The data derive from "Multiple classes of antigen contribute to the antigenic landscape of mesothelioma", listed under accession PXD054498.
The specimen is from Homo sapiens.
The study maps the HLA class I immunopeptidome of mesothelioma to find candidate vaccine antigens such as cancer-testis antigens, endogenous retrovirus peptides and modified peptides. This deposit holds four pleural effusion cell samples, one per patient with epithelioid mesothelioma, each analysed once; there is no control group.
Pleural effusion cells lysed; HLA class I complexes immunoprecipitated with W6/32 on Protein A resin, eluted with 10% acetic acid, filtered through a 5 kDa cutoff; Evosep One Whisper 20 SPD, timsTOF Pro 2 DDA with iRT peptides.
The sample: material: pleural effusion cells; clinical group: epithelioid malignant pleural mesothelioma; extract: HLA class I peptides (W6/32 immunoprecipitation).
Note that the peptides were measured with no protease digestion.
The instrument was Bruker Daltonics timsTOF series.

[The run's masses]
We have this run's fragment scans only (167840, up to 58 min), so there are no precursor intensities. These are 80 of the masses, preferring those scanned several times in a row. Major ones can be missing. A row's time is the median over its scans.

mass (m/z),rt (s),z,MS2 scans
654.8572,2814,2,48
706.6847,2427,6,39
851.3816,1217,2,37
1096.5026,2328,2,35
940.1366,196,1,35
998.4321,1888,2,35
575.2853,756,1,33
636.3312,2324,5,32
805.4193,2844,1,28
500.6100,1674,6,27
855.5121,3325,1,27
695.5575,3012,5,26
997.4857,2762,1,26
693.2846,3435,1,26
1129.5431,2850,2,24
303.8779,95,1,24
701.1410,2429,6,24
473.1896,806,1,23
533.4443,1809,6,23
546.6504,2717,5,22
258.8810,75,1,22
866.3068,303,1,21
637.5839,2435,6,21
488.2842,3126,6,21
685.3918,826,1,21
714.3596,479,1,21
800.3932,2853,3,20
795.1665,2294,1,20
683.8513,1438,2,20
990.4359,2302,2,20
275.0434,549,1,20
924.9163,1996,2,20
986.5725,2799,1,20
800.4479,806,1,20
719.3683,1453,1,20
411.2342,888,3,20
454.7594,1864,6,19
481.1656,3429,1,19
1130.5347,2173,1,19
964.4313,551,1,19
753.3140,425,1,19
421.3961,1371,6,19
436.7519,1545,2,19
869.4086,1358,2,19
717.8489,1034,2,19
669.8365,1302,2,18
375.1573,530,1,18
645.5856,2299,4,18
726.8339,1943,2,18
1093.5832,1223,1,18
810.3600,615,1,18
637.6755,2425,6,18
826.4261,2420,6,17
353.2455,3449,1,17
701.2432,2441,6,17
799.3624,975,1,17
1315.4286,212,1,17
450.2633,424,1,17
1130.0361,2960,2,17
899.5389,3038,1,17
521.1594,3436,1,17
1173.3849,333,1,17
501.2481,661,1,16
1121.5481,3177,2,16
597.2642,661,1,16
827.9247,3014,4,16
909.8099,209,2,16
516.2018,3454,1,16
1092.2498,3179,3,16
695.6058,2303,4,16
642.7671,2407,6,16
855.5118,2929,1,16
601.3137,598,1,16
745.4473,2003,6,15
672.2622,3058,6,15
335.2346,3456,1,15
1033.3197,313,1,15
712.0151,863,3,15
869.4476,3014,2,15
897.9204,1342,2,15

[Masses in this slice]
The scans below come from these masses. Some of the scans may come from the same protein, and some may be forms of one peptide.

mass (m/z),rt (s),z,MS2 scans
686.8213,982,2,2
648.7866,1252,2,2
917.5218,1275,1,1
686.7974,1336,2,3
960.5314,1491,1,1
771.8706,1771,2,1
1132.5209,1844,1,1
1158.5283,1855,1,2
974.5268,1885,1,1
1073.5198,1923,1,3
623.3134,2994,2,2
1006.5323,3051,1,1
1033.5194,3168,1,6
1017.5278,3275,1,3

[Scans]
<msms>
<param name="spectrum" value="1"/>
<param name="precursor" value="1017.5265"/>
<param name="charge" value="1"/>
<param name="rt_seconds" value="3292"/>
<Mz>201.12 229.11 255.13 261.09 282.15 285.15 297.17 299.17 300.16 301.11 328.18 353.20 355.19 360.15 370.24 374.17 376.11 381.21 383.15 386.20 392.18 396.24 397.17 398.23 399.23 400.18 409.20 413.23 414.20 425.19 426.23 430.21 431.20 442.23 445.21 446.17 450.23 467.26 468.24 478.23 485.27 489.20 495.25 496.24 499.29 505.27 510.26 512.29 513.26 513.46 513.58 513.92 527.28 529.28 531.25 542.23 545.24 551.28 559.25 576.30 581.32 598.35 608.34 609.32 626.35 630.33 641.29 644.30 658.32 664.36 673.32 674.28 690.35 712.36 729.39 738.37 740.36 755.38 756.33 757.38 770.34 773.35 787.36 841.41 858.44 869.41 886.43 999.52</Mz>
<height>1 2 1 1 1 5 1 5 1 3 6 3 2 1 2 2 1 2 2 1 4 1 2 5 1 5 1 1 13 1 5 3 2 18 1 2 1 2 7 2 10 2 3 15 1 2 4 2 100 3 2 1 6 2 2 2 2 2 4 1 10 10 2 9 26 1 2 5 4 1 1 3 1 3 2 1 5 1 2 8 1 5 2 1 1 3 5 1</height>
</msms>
Top candidate: DIVNAIMEL
Est. probability: 0.99
From: Nascent polypeptide-associated complex subunit alpha (NACA, Q13765) (or a close relative)
What each peak is:
y(3) 392.18
y(4) 505.27
y(5) 576.30
y(6) 690.35
b(2) 229.11
b(3) 328.18
b(4) 442.23
b(5) 513.26
b(6) 626.35
b(7) 757.38
b(8) 886.43
y(3)-H2O 374.17
y(6)-NH3 673.32
b(4)-NH3 425.19
b(5)-H2O 495.25
b(5)-NH3 496.24
b(6)-H2O 608.34
b(6)-NH3 609.32
b(7)-NH3 740.36
b(8)-NH3 869.41
a(2) 201.12
a(5) 485.27
a(6) 598.35
a(7) 729.39
a(8) 858.44
parent-H2O 999.52
int(ME) 261.09
int(VNA) 285.15
int(NAI) 299.17
int(IVNA) 398.23
int(NAIM) 430.21
int(AIME) 445.21
int(IVNA) isotope 399.23
int(NAIM) isotope 431.20

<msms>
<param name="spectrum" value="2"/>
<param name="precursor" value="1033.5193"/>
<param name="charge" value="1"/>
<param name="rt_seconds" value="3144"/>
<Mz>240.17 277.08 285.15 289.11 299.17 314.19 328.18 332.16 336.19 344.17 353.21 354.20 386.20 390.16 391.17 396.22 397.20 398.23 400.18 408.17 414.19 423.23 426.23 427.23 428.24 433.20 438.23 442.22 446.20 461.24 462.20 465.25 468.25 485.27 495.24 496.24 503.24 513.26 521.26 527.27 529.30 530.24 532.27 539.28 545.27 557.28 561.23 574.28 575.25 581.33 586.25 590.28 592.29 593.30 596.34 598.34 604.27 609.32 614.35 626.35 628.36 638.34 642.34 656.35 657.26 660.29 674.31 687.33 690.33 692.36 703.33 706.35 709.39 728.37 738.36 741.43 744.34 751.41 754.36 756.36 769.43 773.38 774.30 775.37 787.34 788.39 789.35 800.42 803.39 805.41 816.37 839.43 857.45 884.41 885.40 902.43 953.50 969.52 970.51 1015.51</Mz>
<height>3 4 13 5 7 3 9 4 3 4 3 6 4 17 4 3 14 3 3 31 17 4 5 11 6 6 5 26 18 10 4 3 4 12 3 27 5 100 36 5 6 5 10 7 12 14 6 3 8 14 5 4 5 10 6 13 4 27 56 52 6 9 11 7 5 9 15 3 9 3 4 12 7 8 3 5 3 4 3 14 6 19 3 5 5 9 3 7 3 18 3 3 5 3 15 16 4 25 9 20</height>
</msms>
Relative to scan 1, this peptide measures about 15.99 Da heavier. Recurring here: that scan's b(3), b(4), b(5) and b(6). Shifted by that mass: scan 1's b(7) to 773.38, b(8) to 902.43, y(3) to 408.17, y(4) to 521.26, y(5) to 592.29.
Top candidate: DIVNAIM[Oxidation]EL
Est. probability: 0.99
From: Nascent polypeptide-associated complex subunit alpha (NACA, Q13765) (or a close relative)
What each peak is:
y(3) 408.17
y(4) 521.26
y(5) 592.29
y(6) 706.35
y(7) 805.41
b(3) 328.18
b(4) 442.22
b(5) 513.26
b(6) 626.35
b(7) 773.38
b(8) 902.43
y(3)-H2O 390.16
y(4)-H2O 503.24
y(5)-H2O 574.28
y(6)-CH4SO 642.34
y(7)-NH3 788.39
b(5)-H2O 495.24
b(5)-NH3 496.24
b(6)-NH3 609.32
b(7)-CH4SO 709.39
b(7)-NH3 756.36
b(8)-H2O 884.41
b(8)-NH3 885.40
a(5) 485.27
parent-CH4SO 969.52
parent-H2O 1015.51
int(M[Oxidation]E) 277.08
int(VNA) 285.15
int(NAI) 299.17
int(AIM[Oxidation]) 332.16
int(IVNA) 398.23
int(NAIM[Oxidation]) 446.20
y(3)-H2O isotope 391.17
parent-CH4SO isotope 970.51

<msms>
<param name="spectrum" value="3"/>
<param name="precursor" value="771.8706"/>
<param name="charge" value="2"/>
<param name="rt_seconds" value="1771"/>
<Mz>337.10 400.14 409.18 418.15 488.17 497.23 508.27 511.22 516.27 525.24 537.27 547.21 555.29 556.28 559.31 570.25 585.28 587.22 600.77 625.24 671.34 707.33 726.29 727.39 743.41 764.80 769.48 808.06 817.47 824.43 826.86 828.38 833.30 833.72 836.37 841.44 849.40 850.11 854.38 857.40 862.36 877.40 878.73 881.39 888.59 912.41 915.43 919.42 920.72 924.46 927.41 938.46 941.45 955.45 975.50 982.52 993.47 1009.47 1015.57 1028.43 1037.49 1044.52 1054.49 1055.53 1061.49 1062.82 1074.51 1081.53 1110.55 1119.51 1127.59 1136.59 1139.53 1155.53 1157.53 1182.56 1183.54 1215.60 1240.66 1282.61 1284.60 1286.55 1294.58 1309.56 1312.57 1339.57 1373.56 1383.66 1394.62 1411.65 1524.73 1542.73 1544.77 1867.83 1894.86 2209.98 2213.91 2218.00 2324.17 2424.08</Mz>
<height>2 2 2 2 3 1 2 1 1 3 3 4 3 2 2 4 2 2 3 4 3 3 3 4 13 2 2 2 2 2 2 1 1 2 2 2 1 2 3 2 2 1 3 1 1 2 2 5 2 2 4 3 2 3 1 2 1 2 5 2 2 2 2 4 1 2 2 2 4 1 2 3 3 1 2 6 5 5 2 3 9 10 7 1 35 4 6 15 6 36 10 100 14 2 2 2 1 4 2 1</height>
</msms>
Top candidate: [Acetyl]-MENAHTKTVEEVL
Est. probability: 0.99
From: Sarcoplasmic/endoplasmic reticulum calcium ATPase 2 (ATP2A2, P16615)
What each peak is:
y(7) 817.47
y(11) 1240.66
b(5) 625.24
b(6) 726.29
b(7) 854.38
b(9) 1054.49
b(10) 1183.54
b(11) 1312.57
b(12) 1411.65
y(10)-NH3(2+) 555.29
b(7)-H2O 836.37
b(11)-H2O 1294.58
b(12)-NH3 1394.62
a(11) 1284.60
a(12) 1383.66
parent 1542.73

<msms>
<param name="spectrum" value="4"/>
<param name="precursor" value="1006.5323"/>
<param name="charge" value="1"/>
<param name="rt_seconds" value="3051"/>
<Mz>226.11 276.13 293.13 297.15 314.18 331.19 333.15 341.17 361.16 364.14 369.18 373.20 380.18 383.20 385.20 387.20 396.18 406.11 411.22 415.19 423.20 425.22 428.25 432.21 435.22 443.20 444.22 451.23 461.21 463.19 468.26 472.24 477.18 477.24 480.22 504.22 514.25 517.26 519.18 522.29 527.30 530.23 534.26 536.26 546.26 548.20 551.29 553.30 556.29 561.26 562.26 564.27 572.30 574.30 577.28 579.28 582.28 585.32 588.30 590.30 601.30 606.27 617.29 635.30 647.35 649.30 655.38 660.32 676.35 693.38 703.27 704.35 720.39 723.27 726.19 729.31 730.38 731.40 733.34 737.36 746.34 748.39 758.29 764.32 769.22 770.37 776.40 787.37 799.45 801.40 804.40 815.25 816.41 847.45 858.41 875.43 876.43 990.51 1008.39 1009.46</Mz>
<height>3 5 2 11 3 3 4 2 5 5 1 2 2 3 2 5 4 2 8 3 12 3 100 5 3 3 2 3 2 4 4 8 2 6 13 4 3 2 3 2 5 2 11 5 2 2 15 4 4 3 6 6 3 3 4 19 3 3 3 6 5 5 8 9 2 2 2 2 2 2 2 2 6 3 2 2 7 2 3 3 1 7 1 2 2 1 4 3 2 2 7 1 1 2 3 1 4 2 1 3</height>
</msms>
Top candidate: FQFGVPQAL
Est. probability: 0.99
From: Condensin complex subunit 1 (NCAPD2, Q15021)
What each peak is:
y(3) 331.19
y(4) 428.25
y(7) 731.40
b(2) 276.13
b(3) 423.20
b(4) 480.22
b(5) 579.28
b(7) 804.40
b(8) 875.43
y(4)-NH3 411.22
b(4)-NH3 463.19
b(5)-NH3 562.26
b(7)-NH3 787.37
b(8)-NH3 858.41
a(5) 551.29
a(7) 776.40
int(PQ) 226.11
int(PQA) 297.15
int(QFG) 333.15

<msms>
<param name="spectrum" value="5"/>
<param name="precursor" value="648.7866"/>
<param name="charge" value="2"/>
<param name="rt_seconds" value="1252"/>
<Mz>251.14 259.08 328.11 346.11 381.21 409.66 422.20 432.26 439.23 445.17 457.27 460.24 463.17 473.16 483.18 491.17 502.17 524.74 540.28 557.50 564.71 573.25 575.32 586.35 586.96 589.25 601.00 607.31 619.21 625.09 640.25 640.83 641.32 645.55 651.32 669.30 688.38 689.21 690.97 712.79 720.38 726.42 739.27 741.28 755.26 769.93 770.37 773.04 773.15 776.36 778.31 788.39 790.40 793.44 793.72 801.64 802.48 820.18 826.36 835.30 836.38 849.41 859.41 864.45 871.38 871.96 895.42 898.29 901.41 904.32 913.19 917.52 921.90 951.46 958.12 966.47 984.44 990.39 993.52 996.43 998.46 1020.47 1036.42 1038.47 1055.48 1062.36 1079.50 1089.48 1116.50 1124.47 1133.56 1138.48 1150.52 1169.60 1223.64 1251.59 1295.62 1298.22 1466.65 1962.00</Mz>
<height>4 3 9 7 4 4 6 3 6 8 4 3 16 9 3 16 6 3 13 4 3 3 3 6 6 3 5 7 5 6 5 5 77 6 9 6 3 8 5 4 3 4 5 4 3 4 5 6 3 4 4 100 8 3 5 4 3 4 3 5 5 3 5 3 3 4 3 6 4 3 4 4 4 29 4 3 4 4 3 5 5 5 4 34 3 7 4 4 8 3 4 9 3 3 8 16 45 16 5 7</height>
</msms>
Top candidate: EESYFTTRTY
Est. probability: 0.99
From: Emerin (EMD, P50402)
What each peak is:
y(3) 439.23
y(4) 540.28
y(5) 641.32
y(6) 788.39
y(7) 951.46
y(8) 1038.47
b(2) 259.08
b(3) 346.11
y(3)-NH3 422.20
y(6)-H2O 770.37
y(8)-H2O 1020.47
y(9)-NH3 1150.52
b(3)-H2O 328.11
b(4)-H2O 491.17
b(6)-H2O 739.27
b(8)-H2O 996.43
parent-NH3(2+) 640.25

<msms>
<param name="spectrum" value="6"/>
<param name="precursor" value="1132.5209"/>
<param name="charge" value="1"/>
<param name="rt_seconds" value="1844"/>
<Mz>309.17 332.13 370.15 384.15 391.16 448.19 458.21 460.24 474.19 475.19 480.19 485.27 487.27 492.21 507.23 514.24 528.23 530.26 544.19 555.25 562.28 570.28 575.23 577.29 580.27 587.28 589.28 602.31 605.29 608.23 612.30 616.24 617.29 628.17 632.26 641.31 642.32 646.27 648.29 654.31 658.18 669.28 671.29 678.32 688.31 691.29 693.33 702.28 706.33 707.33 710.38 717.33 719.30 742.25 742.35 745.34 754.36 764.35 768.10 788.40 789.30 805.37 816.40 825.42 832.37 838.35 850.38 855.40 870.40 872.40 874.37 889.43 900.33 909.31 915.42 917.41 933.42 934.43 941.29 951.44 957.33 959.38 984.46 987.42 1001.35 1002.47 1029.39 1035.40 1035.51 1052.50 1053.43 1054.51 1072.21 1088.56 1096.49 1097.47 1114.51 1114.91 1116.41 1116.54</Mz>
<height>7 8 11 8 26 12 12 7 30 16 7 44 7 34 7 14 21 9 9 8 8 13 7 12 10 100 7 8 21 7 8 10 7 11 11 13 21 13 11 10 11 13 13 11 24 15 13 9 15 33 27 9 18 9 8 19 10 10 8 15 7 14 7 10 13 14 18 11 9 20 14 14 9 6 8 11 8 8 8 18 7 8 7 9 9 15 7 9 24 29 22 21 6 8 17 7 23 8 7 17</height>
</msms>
Top candidate: NEFTITGSTY
Est. probability: 0.90
From: Sarcoplasmic/endoplasmic reticulum calcium ATPase 2 (ATP2A2, P16615)
What each peak is:
y(3) 370.15
y(5) 528.23
y(6) 641.31
y(7) 742.35
y(8) 889.43
b(3) 391.16
b(4) 492.21
b(5) 605.29
b(6) 706.33
b(8) 850.38
b(9) 951.44
b(5)-H2O 587.28
b(6)-H2O 688.31
b(7)-H2O 745.34
b(8)-H2O 832.37
b(9)-H2O 933.42
b(9)-NH3 934.43
a(5) 577.29
parent-H2O 1114.51

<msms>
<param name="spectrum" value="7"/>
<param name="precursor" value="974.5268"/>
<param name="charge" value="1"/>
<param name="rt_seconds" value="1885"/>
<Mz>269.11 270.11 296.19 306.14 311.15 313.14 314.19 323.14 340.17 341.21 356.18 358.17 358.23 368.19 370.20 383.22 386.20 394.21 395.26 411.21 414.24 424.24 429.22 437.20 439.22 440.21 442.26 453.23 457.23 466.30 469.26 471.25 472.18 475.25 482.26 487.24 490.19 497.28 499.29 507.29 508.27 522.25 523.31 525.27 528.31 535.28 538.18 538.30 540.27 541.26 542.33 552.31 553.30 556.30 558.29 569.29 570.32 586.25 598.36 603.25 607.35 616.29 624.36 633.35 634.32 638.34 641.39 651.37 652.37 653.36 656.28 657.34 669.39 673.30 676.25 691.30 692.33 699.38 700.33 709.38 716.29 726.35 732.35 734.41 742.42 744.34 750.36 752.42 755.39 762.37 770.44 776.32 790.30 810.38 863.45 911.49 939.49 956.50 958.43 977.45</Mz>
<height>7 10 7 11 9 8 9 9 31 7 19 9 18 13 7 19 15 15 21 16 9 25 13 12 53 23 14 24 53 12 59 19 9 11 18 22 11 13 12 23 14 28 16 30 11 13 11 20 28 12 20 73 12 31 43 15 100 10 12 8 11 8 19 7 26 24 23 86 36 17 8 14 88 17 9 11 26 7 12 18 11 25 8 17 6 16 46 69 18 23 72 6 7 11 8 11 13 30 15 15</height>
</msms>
Top candidate: IVAGQTVTW
Est. probability: 0.99
From: Transmembrane channel-like protein 8 (TMC8, Q8IU68)
What each peak is:
y(2) 306.14
y(5) 634.32
y(7) 762.37
b(4) 341.21
b(5) 469.26
b(6) 570.32
b(7) 669.39
b(8) 770.44
y(5)-H2O 616.29
y(7)-H2O 744.34
b(6)-H2O 552.31
b(6)-NH3 553.30
b(7)-H2O 651.37
b(7)-NH3 652.37
b(8)-H2O 752.42
a(6) 542.33
a(7) 641.39
parent-H2O 956.50
int(VAGQ) 356.18
int(AGQT) 358.17
int(GQTV) 386.20
b(7)-NH3 isotope 653.36

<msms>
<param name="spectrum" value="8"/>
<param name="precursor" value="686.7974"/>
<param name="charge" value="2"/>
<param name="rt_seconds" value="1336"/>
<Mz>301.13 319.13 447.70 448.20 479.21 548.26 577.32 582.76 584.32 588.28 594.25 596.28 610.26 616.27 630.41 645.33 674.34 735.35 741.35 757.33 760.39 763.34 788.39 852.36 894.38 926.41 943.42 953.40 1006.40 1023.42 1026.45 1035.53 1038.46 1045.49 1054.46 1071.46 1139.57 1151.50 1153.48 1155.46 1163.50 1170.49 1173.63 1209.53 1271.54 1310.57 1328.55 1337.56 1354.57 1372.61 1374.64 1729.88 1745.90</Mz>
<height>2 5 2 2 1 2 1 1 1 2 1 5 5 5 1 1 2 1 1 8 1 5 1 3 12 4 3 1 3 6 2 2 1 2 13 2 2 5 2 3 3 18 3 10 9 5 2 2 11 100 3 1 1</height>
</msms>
Top candidate: TTFEHFYQHY
Est. probability: 0.99
From: Cullin-9 (CUL9, Q8IWT3)
What each peak is:
y(4) 610.26
y(5) 757.33
y(6) 894.38
y(6)(2+) 447.70
y(8) 1170.49
y(9) 1271.54
b(4) 479.21
b(5) 616.27
b(6) 763.34
b(7) 926.41
b(8) 1054.46
y(2)-H2O 301.13
y(7)-NH3 1006.40
a(5) 588.28
a(6) 735.35
parent 1372.61
int(HFY) 448.20

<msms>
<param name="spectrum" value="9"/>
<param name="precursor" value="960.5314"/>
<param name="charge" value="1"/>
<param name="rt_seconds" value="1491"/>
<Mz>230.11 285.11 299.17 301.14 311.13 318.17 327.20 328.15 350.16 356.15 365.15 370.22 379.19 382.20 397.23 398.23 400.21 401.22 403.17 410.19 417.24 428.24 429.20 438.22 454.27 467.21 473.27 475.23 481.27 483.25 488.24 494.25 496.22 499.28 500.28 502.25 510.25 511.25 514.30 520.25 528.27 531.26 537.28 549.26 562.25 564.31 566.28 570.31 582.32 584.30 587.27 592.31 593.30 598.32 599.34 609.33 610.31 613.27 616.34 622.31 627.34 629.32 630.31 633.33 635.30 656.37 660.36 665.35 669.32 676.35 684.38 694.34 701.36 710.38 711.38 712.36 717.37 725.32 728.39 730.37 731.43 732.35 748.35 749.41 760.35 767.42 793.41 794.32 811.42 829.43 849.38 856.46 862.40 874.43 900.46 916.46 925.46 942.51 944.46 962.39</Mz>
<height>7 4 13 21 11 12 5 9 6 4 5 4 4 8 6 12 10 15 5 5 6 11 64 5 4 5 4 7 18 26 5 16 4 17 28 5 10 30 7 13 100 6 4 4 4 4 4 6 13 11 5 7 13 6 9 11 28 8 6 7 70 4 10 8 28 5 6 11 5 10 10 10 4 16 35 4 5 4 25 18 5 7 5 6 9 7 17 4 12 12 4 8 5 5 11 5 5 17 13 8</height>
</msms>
Top candidate: TQAQVVTTL
Est. probability: 0.99
From: Transcription factor Sp4 (SP4, Q02446)
What each peak is:
y(7) 731.43
b(2) 230.11
b(3) 301.14
b(4) 429.20
b(5) 528.27
b(6) 627.34
b(7) 728.39
b(8) 829.43
b(5)-H2O 510.25
b(5)-NH3 511.25
b(6)-H2O 609.33
b(6)-NH3 610.31
b(7)-H2O 710.38
b(7)-NH3 711.38
b(8)-H2O 811.42
a(5) 500.28
a(6) 599.34
parent-H2O 942.51
int(AQV) 299.17
int(QVV) 327.20
int(QAQ) 328.15
int(AQVV) 398.23

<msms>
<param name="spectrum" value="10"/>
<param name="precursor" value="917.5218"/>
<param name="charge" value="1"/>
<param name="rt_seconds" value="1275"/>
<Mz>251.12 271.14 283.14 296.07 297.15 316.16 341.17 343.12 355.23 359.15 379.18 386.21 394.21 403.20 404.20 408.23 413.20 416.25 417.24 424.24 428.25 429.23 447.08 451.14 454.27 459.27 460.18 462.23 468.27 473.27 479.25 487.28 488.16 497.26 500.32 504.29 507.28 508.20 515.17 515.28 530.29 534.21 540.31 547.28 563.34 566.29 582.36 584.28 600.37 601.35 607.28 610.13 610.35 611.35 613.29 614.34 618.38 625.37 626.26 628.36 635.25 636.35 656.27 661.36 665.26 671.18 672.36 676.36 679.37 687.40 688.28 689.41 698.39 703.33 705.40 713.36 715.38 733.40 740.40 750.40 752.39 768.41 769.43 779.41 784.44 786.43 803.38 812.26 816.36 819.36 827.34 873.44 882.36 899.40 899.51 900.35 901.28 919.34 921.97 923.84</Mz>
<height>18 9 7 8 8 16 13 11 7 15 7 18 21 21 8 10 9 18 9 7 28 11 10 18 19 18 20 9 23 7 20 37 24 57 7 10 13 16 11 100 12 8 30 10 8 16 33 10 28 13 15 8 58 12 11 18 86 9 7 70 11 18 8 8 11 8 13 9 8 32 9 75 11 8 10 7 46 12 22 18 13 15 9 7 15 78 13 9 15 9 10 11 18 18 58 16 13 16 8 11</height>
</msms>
Top candidate: EVAKSLSAL
Est. probability: 0.99
From: Retrotransposon-derived protein PEG10 (PEG10, Q86TG7)
What each peak is:
y(6) 618.38
y(7) 689.41
b(4) 428.25
b(5) 515.28
b(6) 628.36
b(7) 715.38
b(8) 786.43
y(6)-H2O 600.37
y(6)-NH3 601.35
b(5)-H2O 497.26
b(6)-H2O 610.35
b(6)-NH3 611.35
b(8)-H2O 768.41
a(5) 487.28
a(7) 687.40
parent-H2O 899.51
int(KSLS) 416.25

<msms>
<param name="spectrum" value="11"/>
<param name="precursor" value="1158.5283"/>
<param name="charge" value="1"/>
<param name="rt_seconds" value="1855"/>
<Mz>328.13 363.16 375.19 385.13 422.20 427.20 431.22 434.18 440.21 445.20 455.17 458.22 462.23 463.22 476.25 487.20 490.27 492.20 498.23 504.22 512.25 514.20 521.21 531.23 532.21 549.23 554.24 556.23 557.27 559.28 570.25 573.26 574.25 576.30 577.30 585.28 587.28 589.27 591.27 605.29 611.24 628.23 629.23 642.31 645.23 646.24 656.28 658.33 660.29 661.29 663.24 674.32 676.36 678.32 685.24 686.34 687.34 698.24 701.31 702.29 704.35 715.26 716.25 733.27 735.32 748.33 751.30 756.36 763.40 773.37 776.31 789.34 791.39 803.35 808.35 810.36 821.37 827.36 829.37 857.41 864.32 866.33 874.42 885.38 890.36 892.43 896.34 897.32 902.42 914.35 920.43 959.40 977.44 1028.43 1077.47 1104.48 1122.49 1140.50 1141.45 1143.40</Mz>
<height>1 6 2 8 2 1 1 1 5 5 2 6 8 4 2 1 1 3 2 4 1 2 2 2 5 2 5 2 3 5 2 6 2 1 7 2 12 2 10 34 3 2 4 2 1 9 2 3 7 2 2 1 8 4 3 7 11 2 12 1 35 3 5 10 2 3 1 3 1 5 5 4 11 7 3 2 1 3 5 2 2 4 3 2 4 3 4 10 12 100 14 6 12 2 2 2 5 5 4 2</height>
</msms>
Top candidate: EISQFVSEGY
Est. probability: 0.99
From: DNA repair protein SWI5 homolog (SWI5, Q1ZZU3)
What each peak is:
y(4) 455.17
y(5) 554.24
y(6) 701.31
y(7) 829.37
b(4) 458.22
b(5) 605.29
b(6) 704.35
b(7) 791.39
b(8) 920.43
b(9) 977.44
b(5)-H2O 587.28
b(6)-H2O 686.34
b(6)-NH3 687.34
b(7)-H2O 773.37
b(8)-H2O 902.42
a(5) 577.30
a(6) 676.36
a(7) 763.40
a(8) 892.43
parent-H2O 1140.50
int(SQF) 363.16
int(SQFV) 462.23
int(FVSE) 463.22
int(ISQF) 476.25

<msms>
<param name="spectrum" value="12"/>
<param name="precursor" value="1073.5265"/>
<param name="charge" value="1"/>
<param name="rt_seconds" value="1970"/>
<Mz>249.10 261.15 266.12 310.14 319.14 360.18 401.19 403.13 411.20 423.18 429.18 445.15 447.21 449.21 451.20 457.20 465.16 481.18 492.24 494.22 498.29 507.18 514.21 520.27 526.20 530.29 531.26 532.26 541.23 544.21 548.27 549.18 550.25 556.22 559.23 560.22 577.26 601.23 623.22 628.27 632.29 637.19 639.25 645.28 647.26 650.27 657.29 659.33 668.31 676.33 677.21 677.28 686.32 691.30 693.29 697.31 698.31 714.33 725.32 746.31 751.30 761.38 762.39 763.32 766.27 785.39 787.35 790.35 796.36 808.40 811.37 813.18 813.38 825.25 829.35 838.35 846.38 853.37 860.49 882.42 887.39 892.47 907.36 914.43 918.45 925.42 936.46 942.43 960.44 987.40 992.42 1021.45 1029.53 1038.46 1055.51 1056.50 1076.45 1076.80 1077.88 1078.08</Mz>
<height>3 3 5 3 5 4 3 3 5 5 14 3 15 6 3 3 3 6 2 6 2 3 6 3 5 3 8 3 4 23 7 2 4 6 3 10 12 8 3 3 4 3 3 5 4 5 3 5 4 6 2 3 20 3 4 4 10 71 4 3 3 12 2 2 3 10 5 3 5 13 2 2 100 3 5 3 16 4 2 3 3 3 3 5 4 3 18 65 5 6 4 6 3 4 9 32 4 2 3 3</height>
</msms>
Top candidate: HQYDGLVEL
Est. probability: 0.99
From: Sarcoplasmic/endoplasmic reticulum calcium ATPase 2 (ATP2A2, P16615)
What each peak is:
y(2) 261.15
y(7) 808.40
y(8) 936.46
b(2) 266.12
b(3) 429.18
b(4) 544.21
b(5) 601.23
b(6) 714.33
b(7) 813.38
b(8) 942.43
y(8)-H2O 918.45
b(4)-H2O 526.20
b(7)-NH3 796.36
b(8)-NH3 925.42
a(3) 401.19
a(6) 686.32
a(7) 785.39
a(8) 914.43
parent-H2O 1055.51
parent-NH3 1056.50
int(YDGL) 449.21

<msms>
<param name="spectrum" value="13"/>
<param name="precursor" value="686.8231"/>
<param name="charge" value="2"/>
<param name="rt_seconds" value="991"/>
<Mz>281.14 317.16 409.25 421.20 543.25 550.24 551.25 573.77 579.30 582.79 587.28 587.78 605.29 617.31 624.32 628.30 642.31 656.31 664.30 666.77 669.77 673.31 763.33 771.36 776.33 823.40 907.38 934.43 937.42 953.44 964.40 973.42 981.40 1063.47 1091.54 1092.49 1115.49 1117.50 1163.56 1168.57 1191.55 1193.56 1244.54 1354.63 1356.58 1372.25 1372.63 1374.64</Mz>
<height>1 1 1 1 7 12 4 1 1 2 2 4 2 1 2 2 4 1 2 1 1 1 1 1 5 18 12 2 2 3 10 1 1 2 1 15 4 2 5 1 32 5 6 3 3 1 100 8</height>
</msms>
Top candidate: KEYEPEMGKVY
Est. probability: 0.99
From: Sarcoplasmic/endoplasmic reticulum calcium ATPase 2 (ATP2A2, P16615) (or a close relative)
What each peak is:
y(2) 281.14
y(3) 409.25
y(7) 823.40
y(9) 1115.49
y(10) 1244.54
b(3) 421.20
b(4) 550.24
b(6) 776.33
b(7) 907.38
b(8) 964.40
b(9) 1092.49
b(10) 1191.55
y(8)-H2O 934.43
b(10)-H2O(2+) 587.28
b(10)-NH3(2+) 587.78
a(10) 1163.56
parent 1372.63
int(MGK) 317.16
int(PEMGK) 543.25
int(PEMGKV) 642.31
b(4) isotope 551.25

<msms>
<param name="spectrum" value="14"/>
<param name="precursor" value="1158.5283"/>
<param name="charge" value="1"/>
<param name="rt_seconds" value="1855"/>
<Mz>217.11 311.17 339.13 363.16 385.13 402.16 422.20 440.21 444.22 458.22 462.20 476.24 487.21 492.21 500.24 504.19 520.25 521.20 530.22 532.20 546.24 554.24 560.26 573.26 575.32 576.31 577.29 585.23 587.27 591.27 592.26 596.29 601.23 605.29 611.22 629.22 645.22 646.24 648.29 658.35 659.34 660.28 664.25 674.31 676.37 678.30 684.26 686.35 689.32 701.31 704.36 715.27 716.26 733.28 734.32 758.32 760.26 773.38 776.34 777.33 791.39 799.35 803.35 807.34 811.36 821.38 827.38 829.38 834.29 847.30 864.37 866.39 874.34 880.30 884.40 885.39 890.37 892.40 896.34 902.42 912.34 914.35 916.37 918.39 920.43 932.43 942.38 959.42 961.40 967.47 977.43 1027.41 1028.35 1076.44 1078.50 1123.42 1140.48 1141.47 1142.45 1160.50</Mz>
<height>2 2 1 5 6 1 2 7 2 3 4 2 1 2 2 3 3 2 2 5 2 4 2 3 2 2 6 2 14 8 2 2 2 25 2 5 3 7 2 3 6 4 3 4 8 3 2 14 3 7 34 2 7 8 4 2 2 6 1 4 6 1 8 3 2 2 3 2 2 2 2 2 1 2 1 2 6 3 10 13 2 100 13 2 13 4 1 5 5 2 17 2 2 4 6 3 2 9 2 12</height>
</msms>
Same precursor as scan 11 and at about the same time. Shared peaks include that scan's b(4), b(5), b(6), b(7), b(8), y(5), y(6) and y(7).
Top candidate: EISQFVSEGY
Est. probability: 0.99
From: DNA repair protein SWI5 homolog (SWI5, Q1ZZU3)
What each peak is:
y(5) 554.24
y(6) 701.31
y(7) 829.38
b(4) 458.22
b(5) 605.29
b(6) 704.36
b(7) 791.39
b(8) 920.43
y(7)-H2O 811.36
b(5)-H2O 587.27
b(6)-H2O 686.35
b(7)-H2O 773.38
b(8)-H2O 902.42
b(9)-H2O 959.42
a(5) 577.29
a(6) 676.37
int(SQF) 363.16
int(ISQF) 476.24

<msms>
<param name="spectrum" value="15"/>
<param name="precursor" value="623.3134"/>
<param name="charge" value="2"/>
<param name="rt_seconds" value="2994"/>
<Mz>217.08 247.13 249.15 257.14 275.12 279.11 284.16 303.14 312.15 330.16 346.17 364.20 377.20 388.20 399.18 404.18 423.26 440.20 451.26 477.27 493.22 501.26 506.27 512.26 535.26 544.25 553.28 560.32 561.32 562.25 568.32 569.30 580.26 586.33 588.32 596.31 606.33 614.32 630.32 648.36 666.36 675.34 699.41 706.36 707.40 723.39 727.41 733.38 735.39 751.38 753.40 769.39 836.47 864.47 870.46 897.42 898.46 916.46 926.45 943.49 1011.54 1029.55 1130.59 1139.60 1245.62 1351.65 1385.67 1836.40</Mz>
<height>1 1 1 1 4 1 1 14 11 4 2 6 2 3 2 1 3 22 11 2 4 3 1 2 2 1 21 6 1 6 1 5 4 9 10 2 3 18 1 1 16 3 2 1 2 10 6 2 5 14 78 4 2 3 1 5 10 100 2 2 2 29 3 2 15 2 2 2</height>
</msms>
Top candidate: DTIYSILHHF
Est. probability: 0.99
From: Condensin complex subunit 1 (NCAPD2, Q15021)
What each peak is:
y(2) 303.14
y(3) 440.20
y(4) 553.28
y(5) 666.36
y(6) 753.40
y(6)(2+) 377.20
y(7) 916.46
y(8) 1029.55
y(9) 1130.59
b(2) 217.08
b(3) 330.16
b(4) 493.22
b(5) 580.26
b(8) 943.49
y(6)-H2O 735.39
y(7)-H2O 898.46
y(8)-H2O 1011.54
y(8)-H2O(2+) 506.27
b(3)-H2O 312.15
b(5)-H2O 562.25
b(6)-H2O 675.34
parent 1245.62
int(HH-CO) 247.13
int(HH) 275.12
int(LHH) 388.20
int(SILH) 451.26
int(IYSI) 477.27

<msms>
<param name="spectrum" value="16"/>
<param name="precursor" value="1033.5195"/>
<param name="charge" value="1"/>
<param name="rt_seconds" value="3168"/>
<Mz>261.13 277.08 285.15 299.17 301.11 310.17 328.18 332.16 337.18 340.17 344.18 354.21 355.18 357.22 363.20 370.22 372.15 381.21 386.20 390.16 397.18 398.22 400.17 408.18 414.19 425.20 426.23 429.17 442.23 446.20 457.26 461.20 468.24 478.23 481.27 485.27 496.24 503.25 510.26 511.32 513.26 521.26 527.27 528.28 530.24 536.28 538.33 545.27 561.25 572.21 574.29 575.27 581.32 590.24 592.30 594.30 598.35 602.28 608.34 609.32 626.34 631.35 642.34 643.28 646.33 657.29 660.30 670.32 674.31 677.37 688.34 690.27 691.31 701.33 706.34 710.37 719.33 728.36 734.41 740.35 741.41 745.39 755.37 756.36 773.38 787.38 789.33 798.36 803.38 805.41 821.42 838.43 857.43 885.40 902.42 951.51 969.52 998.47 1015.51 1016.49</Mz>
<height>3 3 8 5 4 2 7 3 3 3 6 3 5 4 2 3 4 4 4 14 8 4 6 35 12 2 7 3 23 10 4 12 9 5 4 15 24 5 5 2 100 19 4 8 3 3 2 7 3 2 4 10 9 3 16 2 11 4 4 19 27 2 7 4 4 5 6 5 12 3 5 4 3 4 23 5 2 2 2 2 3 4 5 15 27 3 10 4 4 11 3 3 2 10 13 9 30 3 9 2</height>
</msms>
Same precursor as scan 2 and at about the same time. The peaks in common include scan 2's b(6), b(7), b(8), y(3), y(4), y(5), y(6) and y(7).
Top candidate: DIVNAIM[Oxidation]EL
Est. probability: 0.99
From: Nascent polypeptide-associated complex subunit alpha (NACA, Q13765) (or a close relative)
What each peak is:
y(3) 408.18
y(4) 521.26
y(5) 592.30
y(6) 706.34
y(7) 805.41
b(3) 328.18
b(4) 442.23
b(5) 513.26
b(6) 626.34
b(7) 773.38
b(8) 902.42
y(3)-CH4SO 344.18
y(3)-H2O 390.16
y(4)-CH4SO 457.26
y(4)-H2O 503.25
y(5)-H2O 574.29
y(6)-CH4SO 642.34
y(6)-H2O 688.34
y(7)-CH4SO 741.41
y(7)-H2O 787.38
b(4)-NH3 425.20
b(5)-NH3 496.24
b(6)-H2O 608.34
b(6)-NH3 609.32
b(7)-H2O 755.37
b(7)-NH3 756.36
b(8)-CH4SO 838.43
b(8)-NH3 885.40
a(5) 485.27
a(6) 598.35
a(7) 745.39
parent-CH4SO 969.52
parent-H2O 1015.51
parent-NH3 1016.49
int(M[Oxidation]E) 277.08
int(VNA) 285.15
int(NAI) 299.17
int(AIM[Oxidation]) 332.16
int(NAIM[Oxidation]) 446.20
int(AIM[Oxidation]E) 461.20

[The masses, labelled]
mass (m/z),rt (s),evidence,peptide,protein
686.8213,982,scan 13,KEYEPEMGKVY,ATP2A2 (or a close relative)
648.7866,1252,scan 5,EESYFTTRTY,EMD
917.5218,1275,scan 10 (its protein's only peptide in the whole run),EVAKSLSAL,PEG10 (rests on one peptide)
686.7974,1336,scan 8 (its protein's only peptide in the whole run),TTFEHFYQHY,CUL9 (rests on one peptide)
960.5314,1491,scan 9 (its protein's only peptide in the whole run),TQAQVVTTL,SP4 (rests on one peptide)
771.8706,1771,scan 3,[Acetyl]-MENAHTKTVEEVL,ATP2A2
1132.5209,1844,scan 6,NEFTITGSTY,ATP2A2
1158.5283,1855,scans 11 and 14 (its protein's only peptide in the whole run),EISQFVSEGY,SWI5 (rests on one peptide)
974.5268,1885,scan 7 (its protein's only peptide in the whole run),IVAGQTVTW,TMC8 (rests on one peptide)
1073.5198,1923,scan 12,HQYDGLVEL,ATP2A2
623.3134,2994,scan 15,DTIYSILHHF,NCAPD2
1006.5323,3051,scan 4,FQFGVPQAL,NCAPD2
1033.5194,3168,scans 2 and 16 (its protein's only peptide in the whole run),DIVNAIM[Oxidation]EL,NACA (or a close relative) (rests on one peptide)
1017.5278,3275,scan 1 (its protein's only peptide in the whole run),DIVNAIMEL,NACA (or a close relative) (rests on one peptide)

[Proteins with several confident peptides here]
- Scans 3, 6, 12 and 13: 4 peptides of Sarcoplasmic/endoplasmic reticulum calcium ATPase 2 (ATP2A2, P16615). These scans cover residues 1-13, 120-130, 380-389 and 405-413 of its 1042 residues. 1 of the peptides could also come from a close relative.
- Scans 4 and 15: 2 peptides of Condensin complex subunit 1 (NCAPD2, Q15021). These scans cover residues 61-70 and 664-672 of its 1401 residues.